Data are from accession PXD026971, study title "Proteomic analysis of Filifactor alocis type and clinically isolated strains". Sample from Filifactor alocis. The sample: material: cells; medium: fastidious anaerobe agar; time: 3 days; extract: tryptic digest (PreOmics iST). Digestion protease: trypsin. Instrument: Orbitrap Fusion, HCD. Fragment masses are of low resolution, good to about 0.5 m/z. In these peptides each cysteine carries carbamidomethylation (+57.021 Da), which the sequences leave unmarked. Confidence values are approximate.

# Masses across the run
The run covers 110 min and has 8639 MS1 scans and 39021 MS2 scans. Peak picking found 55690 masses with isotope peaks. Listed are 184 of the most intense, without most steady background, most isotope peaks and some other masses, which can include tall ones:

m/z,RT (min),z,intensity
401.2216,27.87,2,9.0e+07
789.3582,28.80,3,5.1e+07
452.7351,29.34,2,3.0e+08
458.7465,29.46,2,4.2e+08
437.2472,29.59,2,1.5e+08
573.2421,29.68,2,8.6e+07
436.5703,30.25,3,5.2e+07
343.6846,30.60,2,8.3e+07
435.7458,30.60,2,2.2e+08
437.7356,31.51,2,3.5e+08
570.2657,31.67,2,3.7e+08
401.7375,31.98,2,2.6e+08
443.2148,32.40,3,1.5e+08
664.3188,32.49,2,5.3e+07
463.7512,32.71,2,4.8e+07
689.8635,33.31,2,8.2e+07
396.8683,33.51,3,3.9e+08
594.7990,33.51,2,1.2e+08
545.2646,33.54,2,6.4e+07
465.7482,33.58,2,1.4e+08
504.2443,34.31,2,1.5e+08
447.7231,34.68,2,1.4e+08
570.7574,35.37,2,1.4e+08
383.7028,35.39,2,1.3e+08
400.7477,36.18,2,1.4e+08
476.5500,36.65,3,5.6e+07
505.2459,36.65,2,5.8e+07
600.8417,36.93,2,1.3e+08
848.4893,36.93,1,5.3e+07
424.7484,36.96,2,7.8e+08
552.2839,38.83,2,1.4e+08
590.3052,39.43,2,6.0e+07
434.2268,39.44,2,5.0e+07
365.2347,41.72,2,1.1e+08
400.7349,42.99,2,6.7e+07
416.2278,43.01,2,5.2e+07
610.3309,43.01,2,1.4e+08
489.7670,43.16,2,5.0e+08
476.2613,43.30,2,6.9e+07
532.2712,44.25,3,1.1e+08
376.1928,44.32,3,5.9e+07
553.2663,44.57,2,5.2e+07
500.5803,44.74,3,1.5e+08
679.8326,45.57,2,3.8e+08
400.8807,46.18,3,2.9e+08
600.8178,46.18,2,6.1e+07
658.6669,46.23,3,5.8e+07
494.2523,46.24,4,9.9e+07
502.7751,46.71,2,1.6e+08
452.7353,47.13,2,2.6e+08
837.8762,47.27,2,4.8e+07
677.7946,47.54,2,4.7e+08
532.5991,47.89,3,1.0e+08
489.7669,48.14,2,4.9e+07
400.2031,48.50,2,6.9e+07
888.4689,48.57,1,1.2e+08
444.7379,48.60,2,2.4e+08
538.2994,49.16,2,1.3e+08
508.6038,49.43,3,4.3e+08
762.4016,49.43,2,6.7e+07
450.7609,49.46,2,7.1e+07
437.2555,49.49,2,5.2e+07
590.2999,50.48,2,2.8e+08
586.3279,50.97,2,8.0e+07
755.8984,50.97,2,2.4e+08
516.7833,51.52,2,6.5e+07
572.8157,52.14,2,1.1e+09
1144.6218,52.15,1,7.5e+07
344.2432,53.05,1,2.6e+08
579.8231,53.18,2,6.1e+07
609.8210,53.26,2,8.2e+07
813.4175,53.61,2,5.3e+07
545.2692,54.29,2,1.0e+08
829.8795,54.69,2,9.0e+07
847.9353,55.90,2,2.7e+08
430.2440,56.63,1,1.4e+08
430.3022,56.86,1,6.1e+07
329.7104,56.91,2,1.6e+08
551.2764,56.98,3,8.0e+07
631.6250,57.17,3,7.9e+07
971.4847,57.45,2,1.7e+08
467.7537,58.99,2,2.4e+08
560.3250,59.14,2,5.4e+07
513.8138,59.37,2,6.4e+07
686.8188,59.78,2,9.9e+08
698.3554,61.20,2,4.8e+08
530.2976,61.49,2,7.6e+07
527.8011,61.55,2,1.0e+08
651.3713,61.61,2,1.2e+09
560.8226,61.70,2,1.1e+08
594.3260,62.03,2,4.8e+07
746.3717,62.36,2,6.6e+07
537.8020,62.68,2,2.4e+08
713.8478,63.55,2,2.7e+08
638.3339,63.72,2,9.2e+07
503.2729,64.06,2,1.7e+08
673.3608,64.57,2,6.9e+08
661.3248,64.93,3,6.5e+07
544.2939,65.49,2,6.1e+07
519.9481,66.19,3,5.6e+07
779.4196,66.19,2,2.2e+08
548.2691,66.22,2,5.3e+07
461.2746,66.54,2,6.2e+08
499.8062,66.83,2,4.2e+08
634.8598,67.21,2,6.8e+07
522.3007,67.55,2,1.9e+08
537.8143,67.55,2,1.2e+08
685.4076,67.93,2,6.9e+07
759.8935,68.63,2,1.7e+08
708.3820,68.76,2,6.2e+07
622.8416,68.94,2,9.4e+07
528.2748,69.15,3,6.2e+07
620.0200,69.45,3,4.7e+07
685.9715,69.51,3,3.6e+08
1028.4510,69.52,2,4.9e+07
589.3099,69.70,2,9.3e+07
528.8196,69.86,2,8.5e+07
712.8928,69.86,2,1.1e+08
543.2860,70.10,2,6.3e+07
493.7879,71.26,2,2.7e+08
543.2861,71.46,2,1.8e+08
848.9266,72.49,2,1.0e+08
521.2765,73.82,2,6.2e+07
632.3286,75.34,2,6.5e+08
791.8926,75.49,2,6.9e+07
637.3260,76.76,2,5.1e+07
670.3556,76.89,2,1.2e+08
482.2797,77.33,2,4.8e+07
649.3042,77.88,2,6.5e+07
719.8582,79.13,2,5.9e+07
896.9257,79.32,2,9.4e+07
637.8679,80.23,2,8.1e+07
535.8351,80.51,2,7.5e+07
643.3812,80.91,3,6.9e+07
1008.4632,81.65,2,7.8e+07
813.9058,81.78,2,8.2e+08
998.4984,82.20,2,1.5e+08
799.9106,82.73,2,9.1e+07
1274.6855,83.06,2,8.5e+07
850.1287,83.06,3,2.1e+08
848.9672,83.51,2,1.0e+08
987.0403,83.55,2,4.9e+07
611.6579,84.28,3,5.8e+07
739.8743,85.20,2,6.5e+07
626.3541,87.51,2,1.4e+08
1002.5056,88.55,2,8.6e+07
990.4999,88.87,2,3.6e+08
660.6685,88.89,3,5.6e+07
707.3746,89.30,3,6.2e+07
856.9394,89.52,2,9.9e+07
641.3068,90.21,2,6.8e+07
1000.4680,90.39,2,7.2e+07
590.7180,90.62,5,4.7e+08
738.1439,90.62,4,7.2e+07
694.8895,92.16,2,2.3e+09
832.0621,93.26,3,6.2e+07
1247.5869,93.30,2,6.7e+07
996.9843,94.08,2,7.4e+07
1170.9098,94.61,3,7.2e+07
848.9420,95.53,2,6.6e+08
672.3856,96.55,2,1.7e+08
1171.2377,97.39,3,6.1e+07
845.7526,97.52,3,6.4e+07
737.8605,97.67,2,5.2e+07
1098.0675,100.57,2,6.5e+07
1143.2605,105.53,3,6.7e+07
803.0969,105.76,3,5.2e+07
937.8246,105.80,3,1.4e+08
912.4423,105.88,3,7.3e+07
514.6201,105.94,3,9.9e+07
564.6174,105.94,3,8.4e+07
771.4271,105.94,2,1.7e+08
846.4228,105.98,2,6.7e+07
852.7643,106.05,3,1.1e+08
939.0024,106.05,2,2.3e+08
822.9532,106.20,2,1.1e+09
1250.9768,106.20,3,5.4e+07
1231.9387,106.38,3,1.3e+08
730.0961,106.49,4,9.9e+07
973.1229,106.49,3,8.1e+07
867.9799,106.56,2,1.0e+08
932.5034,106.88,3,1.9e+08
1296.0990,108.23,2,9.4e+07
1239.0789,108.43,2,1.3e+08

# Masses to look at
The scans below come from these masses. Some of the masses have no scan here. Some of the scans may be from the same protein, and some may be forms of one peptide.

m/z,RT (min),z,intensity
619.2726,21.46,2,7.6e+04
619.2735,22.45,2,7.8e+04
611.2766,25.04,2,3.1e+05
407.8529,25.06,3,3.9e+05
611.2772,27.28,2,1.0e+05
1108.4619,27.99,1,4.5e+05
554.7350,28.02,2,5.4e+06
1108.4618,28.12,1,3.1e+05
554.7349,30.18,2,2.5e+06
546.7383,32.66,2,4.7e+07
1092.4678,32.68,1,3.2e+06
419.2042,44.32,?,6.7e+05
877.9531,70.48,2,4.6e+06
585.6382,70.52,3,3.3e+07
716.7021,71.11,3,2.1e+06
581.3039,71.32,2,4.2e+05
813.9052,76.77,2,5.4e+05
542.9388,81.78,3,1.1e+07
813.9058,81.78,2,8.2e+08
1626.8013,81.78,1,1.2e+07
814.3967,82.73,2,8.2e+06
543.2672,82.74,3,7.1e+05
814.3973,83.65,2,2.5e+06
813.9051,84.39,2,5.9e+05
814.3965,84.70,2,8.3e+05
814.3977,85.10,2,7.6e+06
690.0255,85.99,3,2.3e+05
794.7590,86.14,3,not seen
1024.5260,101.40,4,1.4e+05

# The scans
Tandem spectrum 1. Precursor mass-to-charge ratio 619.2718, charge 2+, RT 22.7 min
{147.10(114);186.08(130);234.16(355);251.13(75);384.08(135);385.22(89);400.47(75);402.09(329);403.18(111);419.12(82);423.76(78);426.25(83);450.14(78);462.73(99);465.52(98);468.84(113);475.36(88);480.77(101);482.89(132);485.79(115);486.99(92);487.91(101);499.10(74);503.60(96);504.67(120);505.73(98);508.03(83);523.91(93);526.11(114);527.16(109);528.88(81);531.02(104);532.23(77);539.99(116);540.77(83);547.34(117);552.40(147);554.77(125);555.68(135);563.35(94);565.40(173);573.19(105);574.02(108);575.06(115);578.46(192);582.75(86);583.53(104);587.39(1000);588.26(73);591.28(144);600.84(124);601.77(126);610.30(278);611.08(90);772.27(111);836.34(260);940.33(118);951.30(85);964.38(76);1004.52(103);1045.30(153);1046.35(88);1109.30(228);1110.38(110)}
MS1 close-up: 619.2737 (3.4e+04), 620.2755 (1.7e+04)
Fragment assignments: 147.10: y1, 186.08: b2, 234.16: y2, 384.08: b4-H2O, 402.09: b4, 403.18: b4 iso1, 526.11: y4, 565.40: b5, 610.30: prec-H2O²⁺, 836.34: y6, 951.30: y7, 1004.52: b8, 1109.30: y9, 1110.38: y9 iso1
Peptide: KGTN[Deamidated]YM[Oxidation]YESK
Confidence in the match: 99%
Alternatives: -
From: Copper amine oxidase domain protein (HMPREF0389_01225, D6GSY8)

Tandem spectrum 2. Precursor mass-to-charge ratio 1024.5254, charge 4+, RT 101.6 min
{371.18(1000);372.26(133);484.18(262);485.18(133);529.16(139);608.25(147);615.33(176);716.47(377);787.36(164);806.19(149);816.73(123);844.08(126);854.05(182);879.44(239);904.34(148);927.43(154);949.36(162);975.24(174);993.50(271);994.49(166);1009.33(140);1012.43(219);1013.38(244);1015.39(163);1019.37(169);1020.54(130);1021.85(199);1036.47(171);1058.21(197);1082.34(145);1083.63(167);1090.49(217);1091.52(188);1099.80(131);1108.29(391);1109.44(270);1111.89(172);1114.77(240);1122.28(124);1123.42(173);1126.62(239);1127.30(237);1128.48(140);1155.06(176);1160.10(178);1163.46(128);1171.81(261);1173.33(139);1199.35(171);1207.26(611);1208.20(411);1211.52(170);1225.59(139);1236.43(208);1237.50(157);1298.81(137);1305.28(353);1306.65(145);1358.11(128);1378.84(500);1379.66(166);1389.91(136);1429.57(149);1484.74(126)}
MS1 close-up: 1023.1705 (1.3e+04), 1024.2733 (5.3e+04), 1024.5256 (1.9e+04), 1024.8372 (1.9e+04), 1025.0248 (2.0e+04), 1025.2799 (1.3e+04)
Fragment assignments: 371.18: y3, 372.26: y3 iso1, 484.18: y4, 615.33: y5, 716.47: y6, 787.36: b7-H2O, 879.44: y7, 949.36: b9, 993.50: y8, 994.49: y8 iso1, 1090.49: y9-H2O, 1091.52: y9-H2O iso1, 1108.29: y9, 1109.44: y9 iso1, 1171.81: b22²⁺, 1207.26: b23²⁺, 1236.43: y10, 1237.50: y10 iso1, 1305.28: b25²⁺, 1378.84: b26²⁺, 1429.57: b27²⁺, 1484.74: y12
Peptide: KTTIFTLGSADYTVEGVAMKLDAPVFTQDNYTMLPVR picked at isotope +2
Confidence in the match: 90%
Alternatives: -
From: Copper amine oxidase domain protein (HMPREF0389_01225, D6GSY8)

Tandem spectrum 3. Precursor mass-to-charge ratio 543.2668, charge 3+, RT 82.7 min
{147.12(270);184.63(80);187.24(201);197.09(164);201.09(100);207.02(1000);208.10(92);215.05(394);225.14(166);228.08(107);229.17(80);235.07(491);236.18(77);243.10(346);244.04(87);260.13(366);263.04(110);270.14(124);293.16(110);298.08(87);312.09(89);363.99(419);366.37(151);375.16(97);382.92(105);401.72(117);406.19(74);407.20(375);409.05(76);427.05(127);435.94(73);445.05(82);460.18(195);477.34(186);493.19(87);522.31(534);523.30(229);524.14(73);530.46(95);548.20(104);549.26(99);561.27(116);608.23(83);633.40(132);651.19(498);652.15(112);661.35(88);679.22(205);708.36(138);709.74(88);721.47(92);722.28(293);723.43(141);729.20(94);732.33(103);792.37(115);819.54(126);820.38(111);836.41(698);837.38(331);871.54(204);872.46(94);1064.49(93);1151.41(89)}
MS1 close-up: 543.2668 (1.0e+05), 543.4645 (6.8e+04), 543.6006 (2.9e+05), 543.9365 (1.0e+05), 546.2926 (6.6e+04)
Fragment assignments: 147.12: y1, 207.02: a2, 235.07: b2, 243.10: y2-NH3, 260.13: y2, 363.99: b3, 407.20: y3, 477.34: b4, 522.31: y4, 523.30: y4 iso1, 651.19: y5, 652.15: y5 iso1, 679.22: b6, 722.28: y6, 723.43: y6 iso1, 732.33: b13-H2O²⁺, 792.37: b7, 836.41: y7, 837.38: y7 iso1, 1064.49: y9, 1151.41: y10
Peptide: AYELSDINAEN[Deamidated]FIK
Confidence in the match: 99%
Alternatives: -
From: Copper amine oxidase domain protein (HMPREF0389_01225, D6GSY8)

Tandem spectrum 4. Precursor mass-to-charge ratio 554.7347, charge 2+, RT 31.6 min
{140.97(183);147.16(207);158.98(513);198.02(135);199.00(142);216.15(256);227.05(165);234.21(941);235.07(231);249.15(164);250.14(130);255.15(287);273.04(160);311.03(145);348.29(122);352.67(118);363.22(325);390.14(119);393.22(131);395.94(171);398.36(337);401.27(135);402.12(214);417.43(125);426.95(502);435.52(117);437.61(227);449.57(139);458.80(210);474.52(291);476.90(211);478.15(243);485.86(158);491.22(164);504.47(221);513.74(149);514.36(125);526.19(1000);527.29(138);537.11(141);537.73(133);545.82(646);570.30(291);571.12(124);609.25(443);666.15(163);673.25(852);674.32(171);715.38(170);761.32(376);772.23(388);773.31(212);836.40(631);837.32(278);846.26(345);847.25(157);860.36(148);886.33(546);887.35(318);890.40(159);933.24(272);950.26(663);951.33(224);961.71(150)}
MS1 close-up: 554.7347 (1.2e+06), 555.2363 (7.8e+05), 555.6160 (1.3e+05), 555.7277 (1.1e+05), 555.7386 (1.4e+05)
Against scan 1, the neutral mass is about 129.07 Da lighter. Recurring here: scan 1's y1, y2, y4 and y6. Moved by the same mass: scan 1's b4 to 273.04 (b3 here).
Fragment assignments: 140.97: b2-H2O, 147.16: y1, 158.98: b2, 216.15: y2-H2O, 234.21: y2, 255.15: b3-H2O, 273.04: b3, 363.22: y3, 526.19: y4, 527.29: y4 iso1, 545.82: prec-H2O²⁺, 673.25: y5, 674.32: y5 iso1, 836.40: y6, 837.32: y6 iso1, 950.26: y7, 951.33: y7 iso1
Peptide: GTNYM[Oxidation]YESK
Confidence in the match: 99%
Alternatives: -
From: Copper amine oxidase domain protein (HMPREF0389_01225, D6GSY8)

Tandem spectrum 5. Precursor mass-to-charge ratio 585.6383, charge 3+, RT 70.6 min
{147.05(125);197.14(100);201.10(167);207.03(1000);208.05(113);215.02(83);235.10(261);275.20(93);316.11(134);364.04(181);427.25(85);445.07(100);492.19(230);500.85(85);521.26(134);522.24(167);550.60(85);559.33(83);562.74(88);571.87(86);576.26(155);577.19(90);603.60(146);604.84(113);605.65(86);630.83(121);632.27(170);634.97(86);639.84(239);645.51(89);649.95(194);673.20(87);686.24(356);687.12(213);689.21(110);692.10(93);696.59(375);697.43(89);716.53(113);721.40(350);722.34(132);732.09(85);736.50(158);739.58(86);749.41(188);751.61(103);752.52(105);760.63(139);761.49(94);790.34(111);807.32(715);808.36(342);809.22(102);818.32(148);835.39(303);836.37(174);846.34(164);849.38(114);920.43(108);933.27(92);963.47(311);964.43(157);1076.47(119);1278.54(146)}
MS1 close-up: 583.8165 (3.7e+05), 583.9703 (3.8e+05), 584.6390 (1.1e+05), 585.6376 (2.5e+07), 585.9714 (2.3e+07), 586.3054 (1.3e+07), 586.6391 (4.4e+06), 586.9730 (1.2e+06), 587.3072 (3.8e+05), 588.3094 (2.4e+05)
Fragment assignments: 147.05: y1, 492.19: b4, 521.26: y4, 576.26: y10²⁺, 632.27: y11²⁺ or y5-H2O, 696.59: y12²⁺, 721.40: y6, 722.34: y6 iso1, 807.32: b7, 808.36: b7 iso1, 818.32: y7-NH3, 835.39: y7, 836.37: y7 iso1, 920.43: b8
Peptide: KAYELSDINAENFIK
Confidence in the match: 99%
Alternatives: -
From: Copper amine oxidase domain protein (HMPREF0389_01225, D6GSY8)

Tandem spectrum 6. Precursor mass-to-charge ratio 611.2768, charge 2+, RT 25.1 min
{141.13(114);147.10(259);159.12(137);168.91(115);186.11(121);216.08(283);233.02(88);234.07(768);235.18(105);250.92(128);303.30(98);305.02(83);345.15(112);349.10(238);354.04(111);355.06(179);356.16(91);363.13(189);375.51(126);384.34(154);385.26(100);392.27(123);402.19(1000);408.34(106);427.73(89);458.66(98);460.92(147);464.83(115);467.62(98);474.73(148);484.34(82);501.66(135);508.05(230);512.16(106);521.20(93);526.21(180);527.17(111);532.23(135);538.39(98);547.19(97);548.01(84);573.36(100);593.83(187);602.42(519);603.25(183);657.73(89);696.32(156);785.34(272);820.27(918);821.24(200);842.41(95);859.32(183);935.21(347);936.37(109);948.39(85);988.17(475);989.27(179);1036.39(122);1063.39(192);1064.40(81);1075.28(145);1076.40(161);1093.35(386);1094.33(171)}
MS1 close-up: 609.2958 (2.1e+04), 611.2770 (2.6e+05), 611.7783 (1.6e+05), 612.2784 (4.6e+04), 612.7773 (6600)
Relative to scan 1, the neutral mass is about 15.99 Da lighter. The peaks in common include scan 1's b2, b4, y1, y2 and y4. Shifted by that mass: that scan's b8 to 988.17, y6 to 820.27, y7 to 935.21, y9 to 1093.35.
Fragment assignments: 147.10: y1, 186.11: b2, 216.08: y2-H2O, 234.07: y2, 345.15: y3-H2O, 363.13: y3, 402.19: b4, 526.21: y4, 547.19: b5-H2O or y9²⁺, 602.42: prec-H2O²⁺, 696.32: b6, 820.27: y6, 821.24: y6 iso1, 859.32: b7, 935.21: y7, 936.37: y7 iso1, 988.17: b8, 989.27: b8 iso1, 1036.39: y8, 1076.40: y9-NH3, 1093.35: y9, 1094.33: y9 iso1
Peptide: KGTN[Deamidated]YMYESK
Confidence in the match: 99%
Alternatives: -
From: Copper amine oxidase domain protein (HMPREF0389_01225, D6GSY8)

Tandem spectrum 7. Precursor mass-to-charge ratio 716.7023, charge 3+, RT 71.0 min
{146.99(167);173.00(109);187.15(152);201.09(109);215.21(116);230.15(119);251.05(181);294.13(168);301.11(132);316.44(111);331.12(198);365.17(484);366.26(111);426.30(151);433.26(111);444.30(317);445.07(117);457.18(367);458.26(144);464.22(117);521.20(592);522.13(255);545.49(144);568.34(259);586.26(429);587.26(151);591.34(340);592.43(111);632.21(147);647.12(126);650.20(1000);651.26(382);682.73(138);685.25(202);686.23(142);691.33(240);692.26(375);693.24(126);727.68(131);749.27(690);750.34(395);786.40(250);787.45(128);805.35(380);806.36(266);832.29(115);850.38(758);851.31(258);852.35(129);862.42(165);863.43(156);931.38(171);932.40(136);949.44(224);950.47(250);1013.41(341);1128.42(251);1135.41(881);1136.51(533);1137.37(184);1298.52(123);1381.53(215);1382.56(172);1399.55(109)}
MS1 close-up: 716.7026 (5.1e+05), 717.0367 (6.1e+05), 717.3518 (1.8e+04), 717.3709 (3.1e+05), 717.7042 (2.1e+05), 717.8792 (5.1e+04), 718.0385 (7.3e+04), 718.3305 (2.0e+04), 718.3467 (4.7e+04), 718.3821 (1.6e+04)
Fragment assignments: 146.99: y1, 230.15: b2, 294.13: y2, 331.12: b3, 365.17: y3, 366.26: y3 iso1, 444.30: b4, 464.22: y4, 521.20: y5, 522.13: y5 iso1, 568.34: b11²⁺, 591.34: b5, 592.43: b5 iso1, 632.21: y6-H2O, 650.20: y6, 651.26: y6 iso1, 691.33: b13-H2O²⁺, 692.26: b6, 693.24: b6 iso1, 749.27: y7, 750.34: y7 iso1, 805.35: b7, 832.29: y8-H2O, 850.38: y8, 851.31: y8 iso1, 862.42: b8, 931.38: b9-H2O, 949.44: b9, 1013.41: y9, 1128.42: y10, 1135.41: b11, 1136.51: b11 iso1, 1298.52: b12, 1399.55: b13
Peptide: KTTIFTLGSADYTVEGVAM[Oxidation]K
Confidence in the match: 99%
Alternatives: -
From: Copper amine oxidase domain protein (HMPREF0389_01225, D6GSY8)

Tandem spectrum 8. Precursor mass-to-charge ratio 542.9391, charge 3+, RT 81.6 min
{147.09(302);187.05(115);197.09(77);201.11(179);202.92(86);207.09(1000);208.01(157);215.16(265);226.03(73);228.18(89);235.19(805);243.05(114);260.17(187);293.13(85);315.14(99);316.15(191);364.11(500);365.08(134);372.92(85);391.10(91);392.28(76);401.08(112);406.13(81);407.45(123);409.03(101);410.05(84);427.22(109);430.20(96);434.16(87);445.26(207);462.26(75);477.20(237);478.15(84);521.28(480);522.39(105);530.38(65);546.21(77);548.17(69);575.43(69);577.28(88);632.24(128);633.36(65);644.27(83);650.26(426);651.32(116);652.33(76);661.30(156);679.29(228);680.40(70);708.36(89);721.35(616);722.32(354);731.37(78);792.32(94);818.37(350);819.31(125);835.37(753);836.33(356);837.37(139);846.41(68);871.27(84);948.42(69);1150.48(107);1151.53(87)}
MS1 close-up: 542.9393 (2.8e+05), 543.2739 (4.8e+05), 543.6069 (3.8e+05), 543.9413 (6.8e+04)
Relative to scan 3, the neutral mass is about 0.98 Da lighter. Recurring here: scan 3's b2, b3, b4, b6, b7, y1 and y2.
Fragment assignments: 147.09: y1, 207.09: a2, 235.19: b2, 260.17: y2, 364.11: b3, 365.08: b3 iso1, 477.20: b4, 478.15: b4 iso1, 521.28: y4, 522.39: y4 iso1, 546.21: b5-H2O, 632.24: y11²⁺ or y5-H2O, 650.26: y5, 661.30: b6-H2O, 679.29: b6, 680.40: b6 iso1, 721.35: y6, 722.32: y6 iso1, 792.32: b7, 818.37: y7-NH3, 819.31: y7-NH3 iso1, 835.37: y7, 836.33: y7 iso1, 948.42: y8, 1150.48: y10, 1151.53: y10 iso1
Peptide: AYELSDINAENFIK
Confidence in the match: 99%
Alternatives: -
From: Copper amine oxidase domain protein (HMPREF0389_01225, D6GSY8)

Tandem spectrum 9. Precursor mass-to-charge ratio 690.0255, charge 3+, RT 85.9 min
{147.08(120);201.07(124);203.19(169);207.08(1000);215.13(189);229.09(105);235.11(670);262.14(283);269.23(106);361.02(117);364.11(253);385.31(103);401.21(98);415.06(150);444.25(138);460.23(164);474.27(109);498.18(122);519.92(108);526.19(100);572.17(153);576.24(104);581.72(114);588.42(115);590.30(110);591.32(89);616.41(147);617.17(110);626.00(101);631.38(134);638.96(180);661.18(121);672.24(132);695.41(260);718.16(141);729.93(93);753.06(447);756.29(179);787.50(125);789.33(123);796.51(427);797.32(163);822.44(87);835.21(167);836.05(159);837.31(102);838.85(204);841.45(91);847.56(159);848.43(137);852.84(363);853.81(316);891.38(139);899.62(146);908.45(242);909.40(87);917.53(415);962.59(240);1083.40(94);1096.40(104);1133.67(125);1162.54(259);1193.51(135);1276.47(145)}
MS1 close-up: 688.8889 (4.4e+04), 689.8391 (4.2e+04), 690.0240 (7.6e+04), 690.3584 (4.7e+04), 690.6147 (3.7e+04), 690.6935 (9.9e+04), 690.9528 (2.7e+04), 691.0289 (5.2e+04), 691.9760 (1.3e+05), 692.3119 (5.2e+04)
Relative to scan 8, the neutral mass is about 441.26 Da heavier. The peaks in common include scan 8's b2, b3 and y1. Shifted by that mass: scan 8's y4 to 962.59 (y8 here), y6 to 1162.54 (y10 here).
Fragment assignments: 147.08: y1, 207.08: a2, 235.11: b2, 262.14: y2, 364.11: b3, 460.23: y4, 581.72: y10²⁺, 588.42: y5, 638.96: y11²⁺, 695.41: y12²⁺, 753.06: y13²⁺, 787.50: y14-H2O²⁺, 796.51: y14²⁺, 852.84: y15²⁺, 917.53: y16²⁺, 962.59: y8, 1162.54: y10
Peptide: AYELSDINAENFIKVVDK
Confidence in the match: 99%
Alternatives: -
From: Copper amine oxidase domain protein (HMPREF0389_01225, D6GSY8)

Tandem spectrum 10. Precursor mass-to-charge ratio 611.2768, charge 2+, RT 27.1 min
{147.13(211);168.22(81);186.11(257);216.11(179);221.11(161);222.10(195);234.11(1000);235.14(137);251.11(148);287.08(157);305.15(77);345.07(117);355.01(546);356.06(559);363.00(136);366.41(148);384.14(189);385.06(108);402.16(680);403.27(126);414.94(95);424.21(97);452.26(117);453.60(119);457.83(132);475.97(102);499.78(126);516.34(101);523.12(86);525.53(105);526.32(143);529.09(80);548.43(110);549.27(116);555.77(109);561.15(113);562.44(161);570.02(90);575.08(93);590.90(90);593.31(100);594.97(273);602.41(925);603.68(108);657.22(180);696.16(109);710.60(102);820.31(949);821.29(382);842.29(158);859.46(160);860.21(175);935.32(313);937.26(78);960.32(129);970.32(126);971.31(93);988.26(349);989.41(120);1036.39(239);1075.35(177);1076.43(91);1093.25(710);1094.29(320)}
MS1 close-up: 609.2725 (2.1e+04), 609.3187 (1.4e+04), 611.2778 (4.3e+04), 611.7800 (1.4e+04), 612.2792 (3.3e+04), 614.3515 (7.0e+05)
Same precursor as scan 6, but 2 min later. Shared peaks include that scan's y1, y2, y3, y4, y6, y7, y8 and y9.
Fragment assignments: 147.13: y1, 186.11: b2, 216.11: y2-H2O, 234.11: y2, 287.08: b3, 363.00: y3, 384.14: b4-H2O, 402.16: b4, 403.27: b4 iso1, 526.32: y4, 529.09: b9-H2O²⁺, 602.41: prec-H2O²⁺, 657.22: y5, 696.16: b6, 820.31: y6, 821.29: y6 iso1, 842.29: b7-NH3, 859.46: b7, 935.32: y7, 970.32: b8-H2O, 988.26: b8, 989.41: b8 iso1, 1036.39: y8, 1075.35: b9, 1093.25: y9, 1094.29: y9 iso1
Peptide: KGTN[Deamidated]YMYESK
Confidence in the match: 99%
Alternatives: -
From: Copper amine oxidase domain protein (HMPREF0389_01225, D6GSY8)

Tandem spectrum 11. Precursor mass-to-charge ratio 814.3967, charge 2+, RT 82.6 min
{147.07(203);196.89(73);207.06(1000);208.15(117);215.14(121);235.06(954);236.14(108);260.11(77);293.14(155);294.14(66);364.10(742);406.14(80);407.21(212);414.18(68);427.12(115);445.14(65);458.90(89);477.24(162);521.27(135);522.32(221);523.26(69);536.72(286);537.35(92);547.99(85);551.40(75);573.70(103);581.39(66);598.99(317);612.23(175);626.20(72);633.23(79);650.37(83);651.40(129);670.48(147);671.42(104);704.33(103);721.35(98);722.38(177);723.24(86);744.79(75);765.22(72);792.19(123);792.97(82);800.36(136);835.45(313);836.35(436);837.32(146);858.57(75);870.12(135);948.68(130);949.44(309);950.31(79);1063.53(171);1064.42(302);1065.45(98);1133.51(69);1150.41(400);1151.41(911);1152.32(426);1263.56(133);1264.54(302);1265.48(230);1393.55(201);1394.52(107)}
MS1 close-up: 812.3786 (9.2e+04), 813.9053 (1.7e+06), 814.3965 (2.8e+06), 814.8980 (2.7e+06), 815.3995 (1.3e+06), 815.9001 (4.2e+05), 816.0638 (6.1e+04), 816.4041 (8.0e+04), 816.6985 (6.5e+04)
The same neutral mass as scan 3, in a different charge state and at about the same time. The peaks in common include that scan's y2, y3, y4, y5, y6, y7, y9 and y10.
Fragment assignments: 147.07: y1, 207.06: a2, 235.06: b2, 260.11: y2, 364.10: b3, 407.21: y3, 477.24: b4, 522.32: y4, 523.26: y4 iso1, 633.23: y5-H2O, 651.40: y5, 704.33: y6-H2O, 722.38: y6, 723.24: y6 iso1, 792.19: b7, 836.35: y7, 837.32: y7 iso1, 949.44: y8, 950.31: y8 iso1, 1064.42: y9, 1065.45: y9 iso1, 1133.51: y10-H2O, 1151.41: y10, 1152.32: y10 iso1, 1264.54: y11, 1265.48: y11 iso1, 1393.55: y12, 1394.52: y12 iso1
Peptide: AYELSDINAEN[Deamidated]FIK
Confidence in the match: 80%
Alternatives: AYELSDIN[Deamidated]AENFIK 15%
Same sequence; the site is what is uncertain.
From: Copper amine oxidase domain protein (HMPREF0389_01225, D6GSY8)

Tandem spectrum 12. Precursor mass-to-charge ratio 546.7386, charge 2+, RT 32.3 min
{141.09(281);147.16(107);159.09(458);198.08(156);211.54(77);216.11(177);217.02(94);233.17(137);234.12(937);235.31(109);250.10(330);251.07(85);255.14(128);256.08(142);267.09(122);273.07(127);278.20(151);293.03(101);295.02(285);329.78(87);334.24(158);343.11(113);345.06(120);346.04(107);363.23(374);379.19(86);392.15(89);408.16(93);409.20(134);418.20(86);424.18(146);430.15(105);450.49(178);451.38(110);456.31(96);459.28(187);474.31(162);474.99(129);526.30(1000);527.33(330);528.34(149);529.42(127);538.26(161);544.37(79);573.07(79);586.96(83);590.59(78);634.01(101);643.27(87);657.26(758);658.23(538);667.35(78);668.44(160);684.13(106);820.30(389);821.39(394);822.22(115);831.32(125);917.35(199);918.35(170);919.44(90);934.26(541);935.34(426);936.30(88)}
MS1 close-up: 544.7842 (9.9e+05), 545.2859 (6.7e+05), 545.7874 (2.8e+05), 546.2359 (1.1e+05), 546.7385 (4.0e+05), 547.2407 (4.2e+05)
Against scan 4, this peptide measures about 15.99 Da lighter. Recurring here: that scan's b2, b3, y1, y2, y3 and y4. Shifted by that mass: that scan's y5 to 657.26, y6 to 820.30, y7 to 934.26.
Fragment assignments: 141.09: b2-H2O, 147.16: y1, 159.09: b2, 216.11: y2-H2O, 234.12: y2, 256.08: b3-NH3, 273.07: b3, 363.23: y3, 408.16: a4, 418.20: b4-H2O, 526.30: y4, 527.33: y4 iso1, 657.26: y5, 820.30: y6, 831.32: a7, 917.35: y7-NH3, 934.26: y7
Peptide: GTNYMYESK
Confidence in the match: 99%
Alternatives: -
From: Copper amine oxidase domain protein (HMPREF0389_01225, D6GSY8)

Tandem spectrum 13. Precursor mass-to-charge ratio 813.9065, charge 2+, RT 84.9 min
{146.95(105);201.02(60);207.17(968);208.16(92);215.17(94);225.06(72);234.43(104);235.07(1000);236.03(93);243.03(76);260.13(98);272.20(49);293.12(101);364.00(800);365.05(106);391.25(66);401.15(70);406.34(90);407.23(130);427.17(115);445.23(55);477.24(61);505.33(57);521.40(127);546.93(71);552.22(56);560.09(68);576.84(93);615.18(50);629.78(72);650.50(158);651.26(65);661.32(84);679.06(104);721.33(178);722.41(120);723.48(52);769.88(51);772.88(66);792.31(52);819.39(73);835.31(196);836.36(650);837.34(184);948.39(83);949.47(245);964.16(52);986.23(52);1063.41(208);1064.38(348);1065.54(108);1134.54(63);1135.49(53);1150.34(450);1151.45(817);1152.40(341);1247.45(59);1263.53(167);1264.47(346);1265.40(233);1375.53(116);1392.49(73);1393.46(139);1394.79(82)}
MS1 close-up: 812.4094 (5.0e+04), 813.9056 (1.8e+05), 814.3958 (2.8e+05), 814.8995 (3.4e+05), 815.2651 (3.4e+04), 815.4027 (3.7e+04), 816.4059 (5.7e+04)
The same neutral mass as scan 8, at another charge, but 3 min later. Shared peaks include scan 8's b7, y1, y2, y4, y6, y7, y8 and y10.
Fragment assignments: 146.95: y1, 207.17: a2, 235.07: b2, 243.03: y2-NH3, 260.13: y2, 364.00: b3, 365.05: b3 iso1, 407.23: y3, 477.24: b4, 521.40: y4, 661.32: b6-H2O, 679.06: b6, 721.33: y6, 792.31: b7, 835.31: y7, 948.39: y8, 1063.41: y9, 1150.34: y10, 1263.53: y11, 1375.53: y12-NH3, 1392.49: y12
Peptide: AYELSDINAENFIK
Confidence in the match: 99%
Alternatives: -
From: Copper amine oxidase domain protein (HMPREF0389_01225, D6GSY8)

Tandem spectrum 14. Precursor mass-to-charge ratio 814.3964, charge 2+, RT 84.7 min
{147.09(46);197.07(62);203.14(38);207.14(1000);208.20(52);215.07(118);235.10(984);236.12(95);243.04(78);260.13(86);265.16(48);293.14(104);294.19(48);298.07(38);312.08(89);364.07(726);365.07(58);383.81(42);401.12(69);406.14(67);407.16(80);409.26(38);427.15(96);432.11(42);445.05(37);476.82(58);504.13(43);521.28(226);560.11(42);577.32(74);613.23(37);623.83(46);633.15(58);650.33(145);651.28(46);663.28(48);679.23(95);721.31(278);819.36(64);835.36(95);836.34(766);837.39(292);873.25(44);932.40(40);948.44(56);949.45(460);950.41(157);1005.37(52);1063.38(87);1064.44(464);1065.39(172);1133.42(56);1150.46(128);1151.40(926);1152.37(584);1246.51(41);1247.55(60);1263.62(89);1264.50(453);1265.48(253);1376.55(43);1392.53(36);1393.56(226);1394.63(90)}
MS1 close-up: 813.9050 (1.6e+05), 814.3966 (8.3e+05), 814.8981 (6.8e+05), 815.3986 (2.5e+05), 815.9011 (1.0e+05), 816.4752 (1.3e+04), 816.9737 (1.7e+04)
The same neutral mass as scan 3, at another charge, but 2 min later. A modification may sit on another residue here, which would move the fragments between the two sites. The peaks in common include scan 3's b3, b6, y1, y2, y3, y7, y9 and y10.
Fragment assignments: 147.09: y1, 207.14: a2, 235.10: b2, 243.04: y2-NH3, 260.13: y2, 364.07: b3, 365.07: b3 iso1, 407.16: y3, 504.13: y4-NH3, 521.28: y4, 623.83: y11-H2O²⁺, 650.33: y5, 679.23: b6, 721.31: y6, 819.36: y7-NH3, 836.34: y7, 837.39: y7 iso1, 932.40: y8-NH3, 949.45: y8, 950.41: y8 iso1, 1064.44: y9, 1065.39: y9 iso1, 1133.42: y10-H2O, 1151.40: y10, 1152.37: y10 iso1, 1246.51: y11-H2O, 1247.55: y11-NH3, 1264.50: y11, 1265.48: y11 iso1, 1376.55: y12-NH3, 1393.56: y12, 1394.63: y12 iso1
Peptide: AYELSDIN[Deamidated]AENFIK
Confidence in the match: 99%
Alternatives: -
From: Copper amine oxidase domain protein (HMPREF0389_01225, D6GSY8)

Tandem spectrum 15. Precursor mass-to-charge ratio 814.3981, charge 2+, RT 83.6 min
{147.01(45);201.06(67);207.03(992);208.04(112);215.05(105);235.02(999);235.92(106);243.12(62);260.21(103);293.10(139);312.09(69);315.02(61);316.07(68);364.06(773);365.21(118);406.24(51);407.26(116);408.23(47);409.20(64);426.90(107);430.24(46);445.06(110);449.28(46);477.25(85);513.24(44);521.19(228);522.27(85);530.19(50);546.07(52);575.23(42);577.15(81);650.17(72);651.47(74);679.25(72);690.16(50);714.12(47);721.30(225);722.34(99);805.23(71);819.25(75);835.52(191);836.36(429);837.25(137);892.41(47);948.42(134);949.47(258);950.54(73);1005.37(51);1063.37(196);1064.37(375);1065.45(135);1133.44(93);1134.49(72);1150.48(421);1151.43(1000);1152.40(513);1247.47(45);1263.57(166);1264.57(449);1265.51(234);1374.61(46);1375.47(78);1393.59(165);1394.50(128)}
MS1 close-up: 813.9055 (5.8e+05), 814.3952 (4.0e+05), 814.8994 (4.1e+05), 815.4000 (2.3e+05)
Same neutral mass as scan 3, in a different charge state. A modification may sit on another residue here, which would move the fragments between the two sites. Shared peaks include scan 3's b4, b6, y1, y2, y3, y7, y9 and y10.
Fragment assignments: 147.01: y1, 207.03: a2, 235.02: b2, 243.12: y2-NH3, 260.21: y2, 364.06: b3, 365.21: b3 iso1, 407.26: y3, 449.28: a4, 477.25: b4, 521.19: y4, 522.27: y4 iso1, 546.07: b5-H2O, 650.17: y5, 679.25: b6, 721.30: y6, 722.34: y6 iso1, 805.23: prec-H2O²⁺, 819.25: y7-NH3, 836.36: y7, 837.25: y7 iso1, 949.47: y8, 950.54: y8 iso1, 1064.37: y9, 1065.45: y9 iso1, 1133.44: y10-H2O, 1151.43: y10, 1152.40: y10 iso1, 1247.47: y11-NH3, 1264.57: y11, 1265.51: y11 iso1, 1393.59: y12, 1394.50: y12 iso1
Peptide: AYELSDIN[Deamidated]AENFIK
Confidence in the match: 80%
Alternatives: AYELSDINAEN[Deamidated]FIK 15%
Same sequence; the site is what is uncertain.
From: Copper amine oxidase domain protein (HMPREF0389_01225, D6GSY8)

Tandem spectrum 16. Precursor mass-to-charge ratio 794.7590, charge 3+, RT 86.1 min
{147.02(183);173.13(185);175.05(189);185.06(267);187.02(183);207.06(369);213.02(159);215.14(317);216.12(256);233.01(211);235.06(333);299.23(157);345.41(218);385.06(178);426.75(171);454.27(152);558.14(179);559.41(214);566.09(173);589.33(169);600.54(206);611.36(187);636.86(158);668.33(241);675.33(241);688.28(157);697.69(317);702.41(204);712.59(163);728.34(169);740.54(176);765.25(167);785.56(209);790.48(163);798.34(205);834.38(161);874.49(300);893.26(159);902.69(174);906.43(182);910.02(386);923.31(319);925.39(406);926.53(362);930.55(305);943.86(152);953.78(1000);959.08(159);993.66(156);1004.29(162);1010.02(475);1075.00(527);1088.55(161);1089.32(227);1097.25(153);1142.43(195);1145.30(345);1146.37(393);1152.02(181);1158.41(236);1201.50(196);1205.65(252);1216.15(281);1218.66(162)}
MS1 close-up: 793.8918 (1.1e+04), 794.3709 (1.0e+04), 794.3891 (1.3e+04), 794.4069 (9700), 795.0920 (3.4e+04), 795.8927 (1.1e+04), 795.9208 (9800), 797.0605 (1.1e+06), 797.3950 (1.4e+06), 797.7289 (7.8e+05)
Compared with scan 9, the neutral mass is about 314.20 Da heavier. Shared peaks include scan 9's b2 and y1. Moved by the same mass, divided by the ion's charge: that scan's y5 to 902.69 (y8 here), y13²⁺ to 910.02 (y16²⁺ here), y14²⁺ to 953.78 (y17²⁺ here), y15²⁺ to 1010.02 (y18²⁺ here).
Fragment assignments: 147.02: y1, 207.06: a2, 235.06: b2, 559.41: y5-NH3, 675.33: y6, 902.69: y8, 906.43: b8, 910.02: y16²⁺, 953.78: y17²⁺, 1010.02: y18²⁺, 1075.00: b19²⁺ or y19²⁺
Peptide: AYELSDINAENFIKVVDKVSK
Confidence in the match: 65%
Alternatives: -
From: Copper amine oxidase domain protein (HMPREF0389_01225, D6GSY8), if the peptide is right

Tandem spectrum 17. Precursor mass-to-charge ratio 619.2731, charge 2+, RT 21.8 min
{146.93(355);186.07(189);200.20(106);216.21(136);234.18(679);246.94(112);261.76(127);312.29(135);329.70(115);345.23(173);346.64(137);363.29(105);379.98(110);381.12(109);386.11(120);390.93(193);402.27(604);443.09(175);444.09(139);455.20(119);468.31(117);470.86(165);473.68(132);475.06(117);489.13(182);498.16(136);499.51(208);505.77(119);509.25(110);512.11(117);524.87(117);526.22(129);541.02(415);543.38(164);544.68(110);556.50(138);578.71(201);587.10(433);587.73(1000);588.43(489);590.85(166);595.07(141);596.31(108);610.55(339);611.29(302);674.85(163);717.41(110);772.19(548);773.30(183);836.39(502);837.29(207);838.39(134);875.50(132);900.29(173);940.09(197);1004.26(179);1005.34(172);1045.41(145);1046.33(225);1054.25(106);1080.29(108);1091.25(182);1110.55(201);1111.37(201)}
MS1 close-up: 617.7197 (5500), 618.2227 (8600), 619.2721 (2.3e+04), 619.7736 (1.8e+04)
The same precursor as scan 1. The peaks in common include scan 1's b2, b4, b8, y1, y2, y4 and y6.
Fragment assignments: 146.93: y1, 186.07: b2, 234.18: y2, 345.23: y3-H2O, 363.29: y3, 402.27: b4, 509.25: y4-NH3, 526.22: y4, 610.55: prec-H2O²⁺, 836.39: y6, 837.29: y6 iso1, 875.50: b7, 1004.26: b8, 1091.25: b9
Peptide: KGTN[Deamidated]YM[Oxidation]YESK
Confidence in the match: 98%
Alternatives: -
From: Copper amine oxidase domain protein (HMPREF0389_01225, D6GSY8)

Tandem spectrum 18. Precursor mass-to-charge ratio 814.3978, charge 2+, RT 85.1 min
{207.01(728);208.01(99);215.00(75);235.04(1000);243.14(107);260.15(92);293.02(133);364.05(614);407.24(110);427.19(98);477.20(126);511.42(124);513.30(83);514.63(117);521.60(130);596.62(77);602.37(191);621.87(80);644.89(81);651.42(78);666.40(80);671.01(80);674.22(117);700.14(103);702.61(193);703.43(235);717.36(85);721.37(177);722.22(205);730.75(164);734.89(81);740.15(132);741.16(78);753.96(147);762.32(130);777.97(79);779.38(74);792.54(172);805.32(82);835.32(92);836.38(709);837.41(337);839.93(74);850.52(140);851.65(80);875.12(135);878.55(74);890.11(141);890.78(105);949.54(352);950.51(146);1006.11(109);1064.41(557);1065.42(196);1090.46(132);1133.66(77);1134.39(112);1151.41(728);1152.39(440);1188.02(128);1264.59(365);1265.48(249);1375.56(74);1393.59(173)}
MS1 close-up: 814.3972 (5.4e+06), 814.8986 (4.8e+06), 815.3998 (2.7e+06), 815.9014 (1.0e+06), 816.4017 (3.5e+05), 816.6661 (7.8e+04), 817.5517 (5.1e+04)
Same neutral mass as scan 3, at another charge, but 2 min later. A modification may sit on another residue here, which would move the fragments between the two sites. Shared peaks include scan 3's b2, b3, b4, y2, y3, y7, y9 and y10.
Fragment assignments: 207.01: a2, 235.04: b2, 243.14: y2-NH3, 260.15: y2, 364.05: b3, 407.24: y3, 477.20: b4, 651.42: a6, 721.37: y6, 805.32: prec-H2O²⁺, 836.38: y7, 837.41: y7 iso1, 949.54: y8, 950.51: y8 iso1, 1064.41: y9, 1065.42: y9 iso1, 1090.46: b10-NH3, 1133.66: y10-H2O, 1151.41: y10, 1152.39: y10 iso1, 1264.59: y11, 1265.48: y11 iso1, 1375.56: y12-H2O, 1393.59: y12
Peptide: AYELSDIN[Deamidated]AENFIK
Confidence in the match: 85%
Alternatives: AYELSDINAEN[Deamidated]FIK 10%
Same sequence; the site is what is uncertain.
From: Copper amine oxidase domain protein (HMPREF0389_01225, D6GSY8)

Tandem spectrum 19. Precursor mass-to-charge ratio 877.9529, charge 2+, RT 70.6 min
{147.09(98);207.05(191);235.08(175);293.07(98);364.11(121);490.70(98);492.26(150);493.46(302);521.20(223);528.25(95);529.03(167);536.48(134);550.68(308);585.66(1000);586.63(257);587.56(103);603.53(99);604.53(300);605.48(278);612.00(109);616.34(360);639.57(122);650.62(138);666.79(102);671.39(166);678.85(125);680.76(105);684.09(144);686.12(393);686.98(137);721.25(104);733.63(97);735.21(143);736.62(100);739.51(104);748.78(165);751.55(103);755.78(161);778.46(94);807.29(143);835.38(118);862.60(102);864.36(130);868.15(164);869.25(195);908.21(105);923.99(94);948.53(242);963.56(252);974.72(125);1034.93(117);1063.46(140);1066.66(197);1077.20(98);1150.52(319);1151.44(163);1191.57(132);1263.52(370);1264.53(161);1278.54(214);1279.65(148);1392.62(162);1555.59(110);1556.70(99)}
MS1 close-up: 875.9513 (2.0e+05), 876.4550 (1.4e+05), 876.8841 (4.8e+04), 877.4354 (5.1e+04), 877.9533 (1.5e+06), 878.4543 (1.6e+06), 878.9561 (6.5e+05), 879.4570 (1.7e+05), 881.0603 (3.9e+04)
Same neutral mass as scan 5, in a different charge state and at about the same time. Shared peaks include that scan's b4, b7, y1, y4, y6 and y7.
Fragment assignments: 147.09: y1, 492.26: b4, 521.20: y4, 721.25: y6, 778.46: y13²⁺, 807.29: b7, 835.38: y7, 948.53: y8, 1063.46: y9, 1150.52: y10, 1151.44: y10 iso1, 1263.52: y11, 1264.53: y11 iso1, 1392.62: y12, 1555.59: y13, 1556.70: y13 iso1
Peptide: KAYELSDINAENFIK
Confidence in the match: 99%
Alternatives: -
From: Copper amine oxidase domain protein (HMPREF0389_01225, D6GSY8)

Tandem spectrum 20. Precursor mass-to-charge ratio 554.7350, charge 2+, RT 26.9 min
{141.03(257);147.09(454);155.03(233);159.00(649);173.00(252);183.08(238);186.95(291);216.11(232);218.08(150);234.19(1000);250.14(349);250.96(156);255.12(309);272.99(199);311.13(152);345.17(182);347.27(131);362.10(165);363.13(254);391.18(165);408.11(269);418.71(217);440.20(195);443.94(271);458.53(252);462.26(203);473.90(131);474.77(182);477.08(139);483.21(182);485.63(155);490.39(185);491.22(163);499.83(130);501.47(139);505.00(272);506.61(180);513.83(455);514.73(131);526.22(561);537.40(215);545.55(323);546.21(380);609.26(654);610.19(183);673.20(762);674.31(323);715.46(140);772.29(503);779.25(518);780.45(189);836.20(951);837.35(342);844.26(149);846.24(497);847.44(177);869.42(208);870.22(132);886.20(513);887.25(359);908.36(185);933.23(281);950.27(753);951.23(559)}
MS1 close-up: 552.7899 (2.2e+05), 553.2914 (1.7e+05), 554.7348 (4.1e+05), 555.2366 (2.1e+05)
Same precursor as scan 4, but 5 min earlier. Recurring here: that scan's b3, y1, y2, y3, y4, y5, y6 and y7.
Fragment assignments: 141.03: b2-H2O, 147.09: y1, 159.00: b2, 216.11: y2-H2O, 234.19: y2, 255.12: b3-H2O, 272.99: b3, 363.13: y3, 408.11: a4, 418.71: y6²⁺, 526.22: y4, 546.21: prec-H2O²⁺, 673.20: y5, 674.31: y5 iso1, 836.20: y6, 837.35: y6 iso1, 950.27: y7, 951.23: y7 iso1
Peptide: GTNYM[Oxidation]YESK
Confidence in the match: 99%
Alternatives: -
From: Copper amine oxidase domain protein (HMPREF0389_01225, D6GSY8)

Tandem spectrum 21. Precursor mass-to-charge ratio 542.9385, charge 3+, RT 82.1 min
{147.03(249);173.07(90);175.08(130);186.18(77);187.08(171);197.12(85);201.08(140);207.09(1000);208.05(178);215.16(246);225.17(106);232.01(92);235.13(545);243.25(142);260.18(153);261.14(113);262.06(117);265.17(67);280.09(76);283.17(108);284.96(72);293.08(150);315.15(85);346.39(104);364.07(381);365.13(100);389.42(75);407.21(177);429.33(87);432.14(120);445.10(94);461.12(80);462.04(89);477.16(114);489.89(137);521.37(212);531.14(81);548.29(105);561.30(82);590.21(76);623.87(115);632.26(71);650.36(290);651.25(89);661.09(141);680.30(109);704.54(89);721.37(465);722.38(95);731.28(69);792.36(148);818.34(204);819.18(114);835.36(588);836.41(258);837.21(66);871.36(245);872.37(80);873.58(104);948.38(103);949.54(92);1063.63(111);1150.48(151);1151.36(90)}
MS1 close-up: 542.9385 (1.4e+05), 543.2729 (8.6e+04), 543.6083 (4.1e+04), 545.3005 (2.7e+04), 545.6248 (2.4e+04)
The same precursor as scan 8 and at about the same time. Recurring here: scan 8's y1, y2, y4, y5, y6, y7, y8 and y10.
Fragment assignments: 147.03: y1, 207.09: a2, 235.13: b2, 260.18: y2, 364.07: b3, 365.13: b3 iso1, 407.21: y3, 477.16: b4, 521.37: y4, 650.36: y5, 651.25: y5 iso1, 721.37: y6, 722.38: y6 iso1, 792.36: b7, 835.36: y7, 836.41: y7 iso1, 948.38: y8, 1063.63: y9, 1150.48: y10, 1151.36: y10 iso1
Peptide: AYELSDINAENFIK
Confidence in the match: 99%
Alternatives: -
From: Copper amine oxidase domain protein (HMPREF0389_01225, D6GSY8)

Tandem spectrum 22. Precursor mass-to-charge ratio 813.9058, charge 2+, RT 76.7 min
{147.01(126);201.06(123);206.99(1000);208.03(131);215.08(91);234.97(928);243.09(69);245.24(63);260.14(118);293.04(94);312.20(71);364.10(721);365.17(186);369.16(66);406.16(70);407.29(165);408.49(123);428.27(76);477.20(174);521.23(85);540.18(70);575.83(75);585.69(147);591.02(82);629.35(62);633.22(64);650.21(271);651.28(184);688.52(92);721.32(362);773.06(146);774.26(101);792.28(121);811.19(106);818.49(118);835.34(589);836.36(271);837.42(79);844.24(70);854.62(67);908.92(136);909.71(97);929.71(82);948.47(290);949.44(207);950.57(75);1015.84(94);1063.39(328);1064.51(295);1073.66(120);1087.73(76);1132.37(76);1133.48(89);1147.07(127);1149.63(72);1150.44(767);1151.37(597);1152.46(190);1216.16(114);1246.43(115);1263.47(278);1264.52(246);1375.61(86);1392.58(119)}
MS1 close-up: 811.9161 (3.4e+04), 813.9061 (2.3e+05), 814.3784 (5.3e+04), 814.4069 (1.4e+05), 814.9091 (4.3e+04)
Same precursor as scan 13, but 8 min earlier. Shared peaks include that scan's y4, y6, y7, y8, y9, y10, y11 and y12.
Fragment assignments: 147.01: y1, 206.99: a2, 234.97: b2, 243.09: y2-NH3, 260.14: y2, 364.10: b3, 365.17: b3 iso1, 407.29: y3, 477.20: b4, 521.23: y4, 575.83: y10²⁺, 633.22: y5-NH3, 650.21: y5, 721.32: y6, 792.28: b7, 835.34: y7, 836.36: y7 iso1, 948.47: y8, 949.44: y8 iso1, 1063.39: y9, 1132.37: y10-H2O, 1133.48: y10-NH3, 1150.44: y10, 1151.37: y10 iso1, 1263.47: y11, 1264.52: y11 iso1, 1375.61: y12-NH3, 1392.58: y12
Peptide: AYELSDINAENFIK
Confidence in the match: 99%
Alternatives: -
From: Copper amine oxidase domain protein (HMPREF0389_01225, D6GSY8)

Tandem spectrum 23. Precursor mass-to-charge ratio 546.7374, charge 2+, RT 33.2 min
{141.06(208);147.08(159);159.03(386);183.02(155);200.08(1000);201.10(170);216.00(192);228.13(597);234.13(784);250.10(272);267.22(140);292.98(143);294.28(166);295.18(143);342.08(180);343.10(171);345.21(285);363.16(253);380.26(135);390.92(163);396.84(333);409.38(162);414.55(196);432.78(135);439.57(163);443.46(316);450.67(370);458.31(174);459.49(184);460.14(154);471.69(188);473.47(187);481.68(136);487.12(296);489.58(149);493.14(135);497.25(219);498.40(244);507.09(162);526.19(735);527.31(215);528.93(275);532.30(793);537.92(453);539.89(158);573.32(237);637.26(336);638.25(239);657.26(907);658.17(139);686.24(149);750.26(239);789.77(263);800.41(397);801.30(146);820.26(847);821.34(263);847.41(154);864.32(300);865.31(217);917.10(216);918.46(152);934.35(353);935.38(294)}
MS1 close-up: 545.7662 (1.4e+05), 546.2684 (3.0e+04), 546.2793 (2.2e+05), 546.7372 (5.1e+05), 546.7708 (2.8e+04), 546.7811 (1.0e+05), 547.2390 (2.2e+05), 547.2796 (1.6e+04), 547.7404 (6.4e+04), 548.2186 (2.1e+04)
The same precursor as scan 12. The peaks in common include scan 12's b2, y1, y2, y3, y4, y5, y6 and y7.
Fragment assignments: 141.06: b2-H2O, 147.08: y1, 159.03: b2, 234.13: y2, 363.16: y3, 526.19: y4, 527.31: y4 iso1, 537.92: prec-H2O²⁺, 657.26: y5, 658.17: y5 iso1, 820.26: y6, 821.34: y6 iso1, 934.35: y7
Peptide: GTNYMYESK
Confidence in the match: 99%
Alternatives: -
From: Copper amine oxidase domain protein (HMPREF0389_01225, D6GSY8)

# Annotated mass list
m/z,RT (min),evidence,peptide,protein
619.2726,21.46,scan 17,KGTN[Deamidated]YM[Oxidation]YESK,Copper amine oxidase domain protein (D6GSY8)
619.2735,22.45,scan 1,KGTN[Deamidated]YM[Oxidation]YESK,Copper amine oxidase domain protein (D6GSY8)
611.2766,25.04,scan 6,KGTN[Deamidated]YMYESK,Copper amine oxidase domain protein (D6GSY8)
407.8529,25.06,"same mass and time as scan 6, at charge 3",KGTN[Deamidated]YMYESK,Copper amine oxidase domain protein (D6GSY8)
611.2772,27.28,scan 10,KGTN[Deamidated]YMYESK,Copper amine oxidase domain protein (D6GSY8)
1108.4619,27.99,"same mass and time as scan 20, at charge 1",GTNYM[Oxidation]YESK,Copper amine oxidase domain protein (D6GSY8)
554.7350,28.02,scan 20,GTNYM[Oxidation]YESK,Copper amine oxidase domain protein (D6GSY8)
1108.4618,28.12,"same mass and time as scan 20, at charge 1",GTNYM[Oxidation]YESK,Copper amine oxidase domain protein (D6GSY8)
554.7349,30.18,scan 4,GTNYM[Oxidation]YESK,Copper amine oxidase domain protein (D6GSY8)
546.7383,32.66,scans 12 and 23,GTNYMYESK,Copper amine oxidase domain protein (D6GSY8)
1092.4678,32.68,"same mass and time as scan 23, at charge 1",GTNYMYESK,Copper amine oxidase domain protein (D6GSY8)
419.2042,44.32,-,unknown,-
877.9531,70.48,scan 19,KAYELSDINAENFIK,Copper amine oxidase domain protein (D6GSY8)
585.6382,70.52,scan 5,KAYELSDINAENFIK,Copper amine oxidase domain protein (D6GSY8)
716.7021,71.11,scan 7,KTTIFTLGSADYTVEGVAM[Oxidation]K,Copper amine oxidase domain protein (D6GSY8)
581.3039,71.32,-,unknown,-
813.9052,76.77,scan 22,AYELSDINAENFIK,Copper amine oxidase domain protein (D6GSY8)
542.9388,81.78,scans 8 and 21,AYELSDINAENFIK,Copper amine oxidase domain protein (D6GSY8)
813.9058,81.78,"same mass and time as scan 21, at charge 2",AYELSDINAENFIK,Copper amine oxidase domain protein (D6GSY8)
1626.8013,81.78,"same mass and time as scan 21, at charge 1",AYELSDINAENFIK,Copper amine oxidase domain protein (D6GSY8)
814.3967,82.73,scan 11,AYELSDINAEN[Deamidated]FIK (site uncertain),Copper amine oxidase domain protein (D6GSY8)
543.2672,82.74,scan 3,AYELSDINAEN[Deamidated]FIK,Copper amine oxidase domain protein (D6GSY8)
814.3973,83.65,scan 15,AYELSDIN[Deamidated]AENFIK (site uncertain),Copper amine oxidase domain protein (D6GSY8)
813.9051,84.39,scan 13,AYELSDINAENFIK,Copper amine oxidase domain protein (D6GSY8)
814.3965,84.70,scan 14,AYELSDIN[Deamidated]AENFIK,Copper amine oxidase domain protein (D6GSY8)
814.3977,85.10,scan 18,AYELSDIN[Deamidated]AENFIK (site uncertain),Copper amine oxidase domain protein (D6GSY8)
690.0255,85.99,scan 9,AYELSDINAENFIKVVDK,Copper amine oxidase domain protein (D6GSY8)
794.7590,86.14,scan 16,AYELSDINAENFIKVVDKVSK (uncertain),"Copper amine oxidase domain protein (D6GSY8), if the peptide is right"
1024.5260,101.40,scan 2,KTTIFTLGSADYTVEGVAMKLDAPVFTQDNYTMLPVR picked at isotope +2,Copper amine oxidase domain protein (D6GSY8)

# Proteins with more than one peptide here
- Scans 1, 2, 3, 4, 5, 6, 7, 8, 9, 10, 11, 12, 13, 14, 15, 17, 18, 19, 20, 21, 22 and 23: 7 peptides of Copper amine oxidase domain protein (HMPREF0389_01225, D6GSY8). These scans cover residues 547-575 and 581-617 of its 732 residues. Scan 16 may belong here too.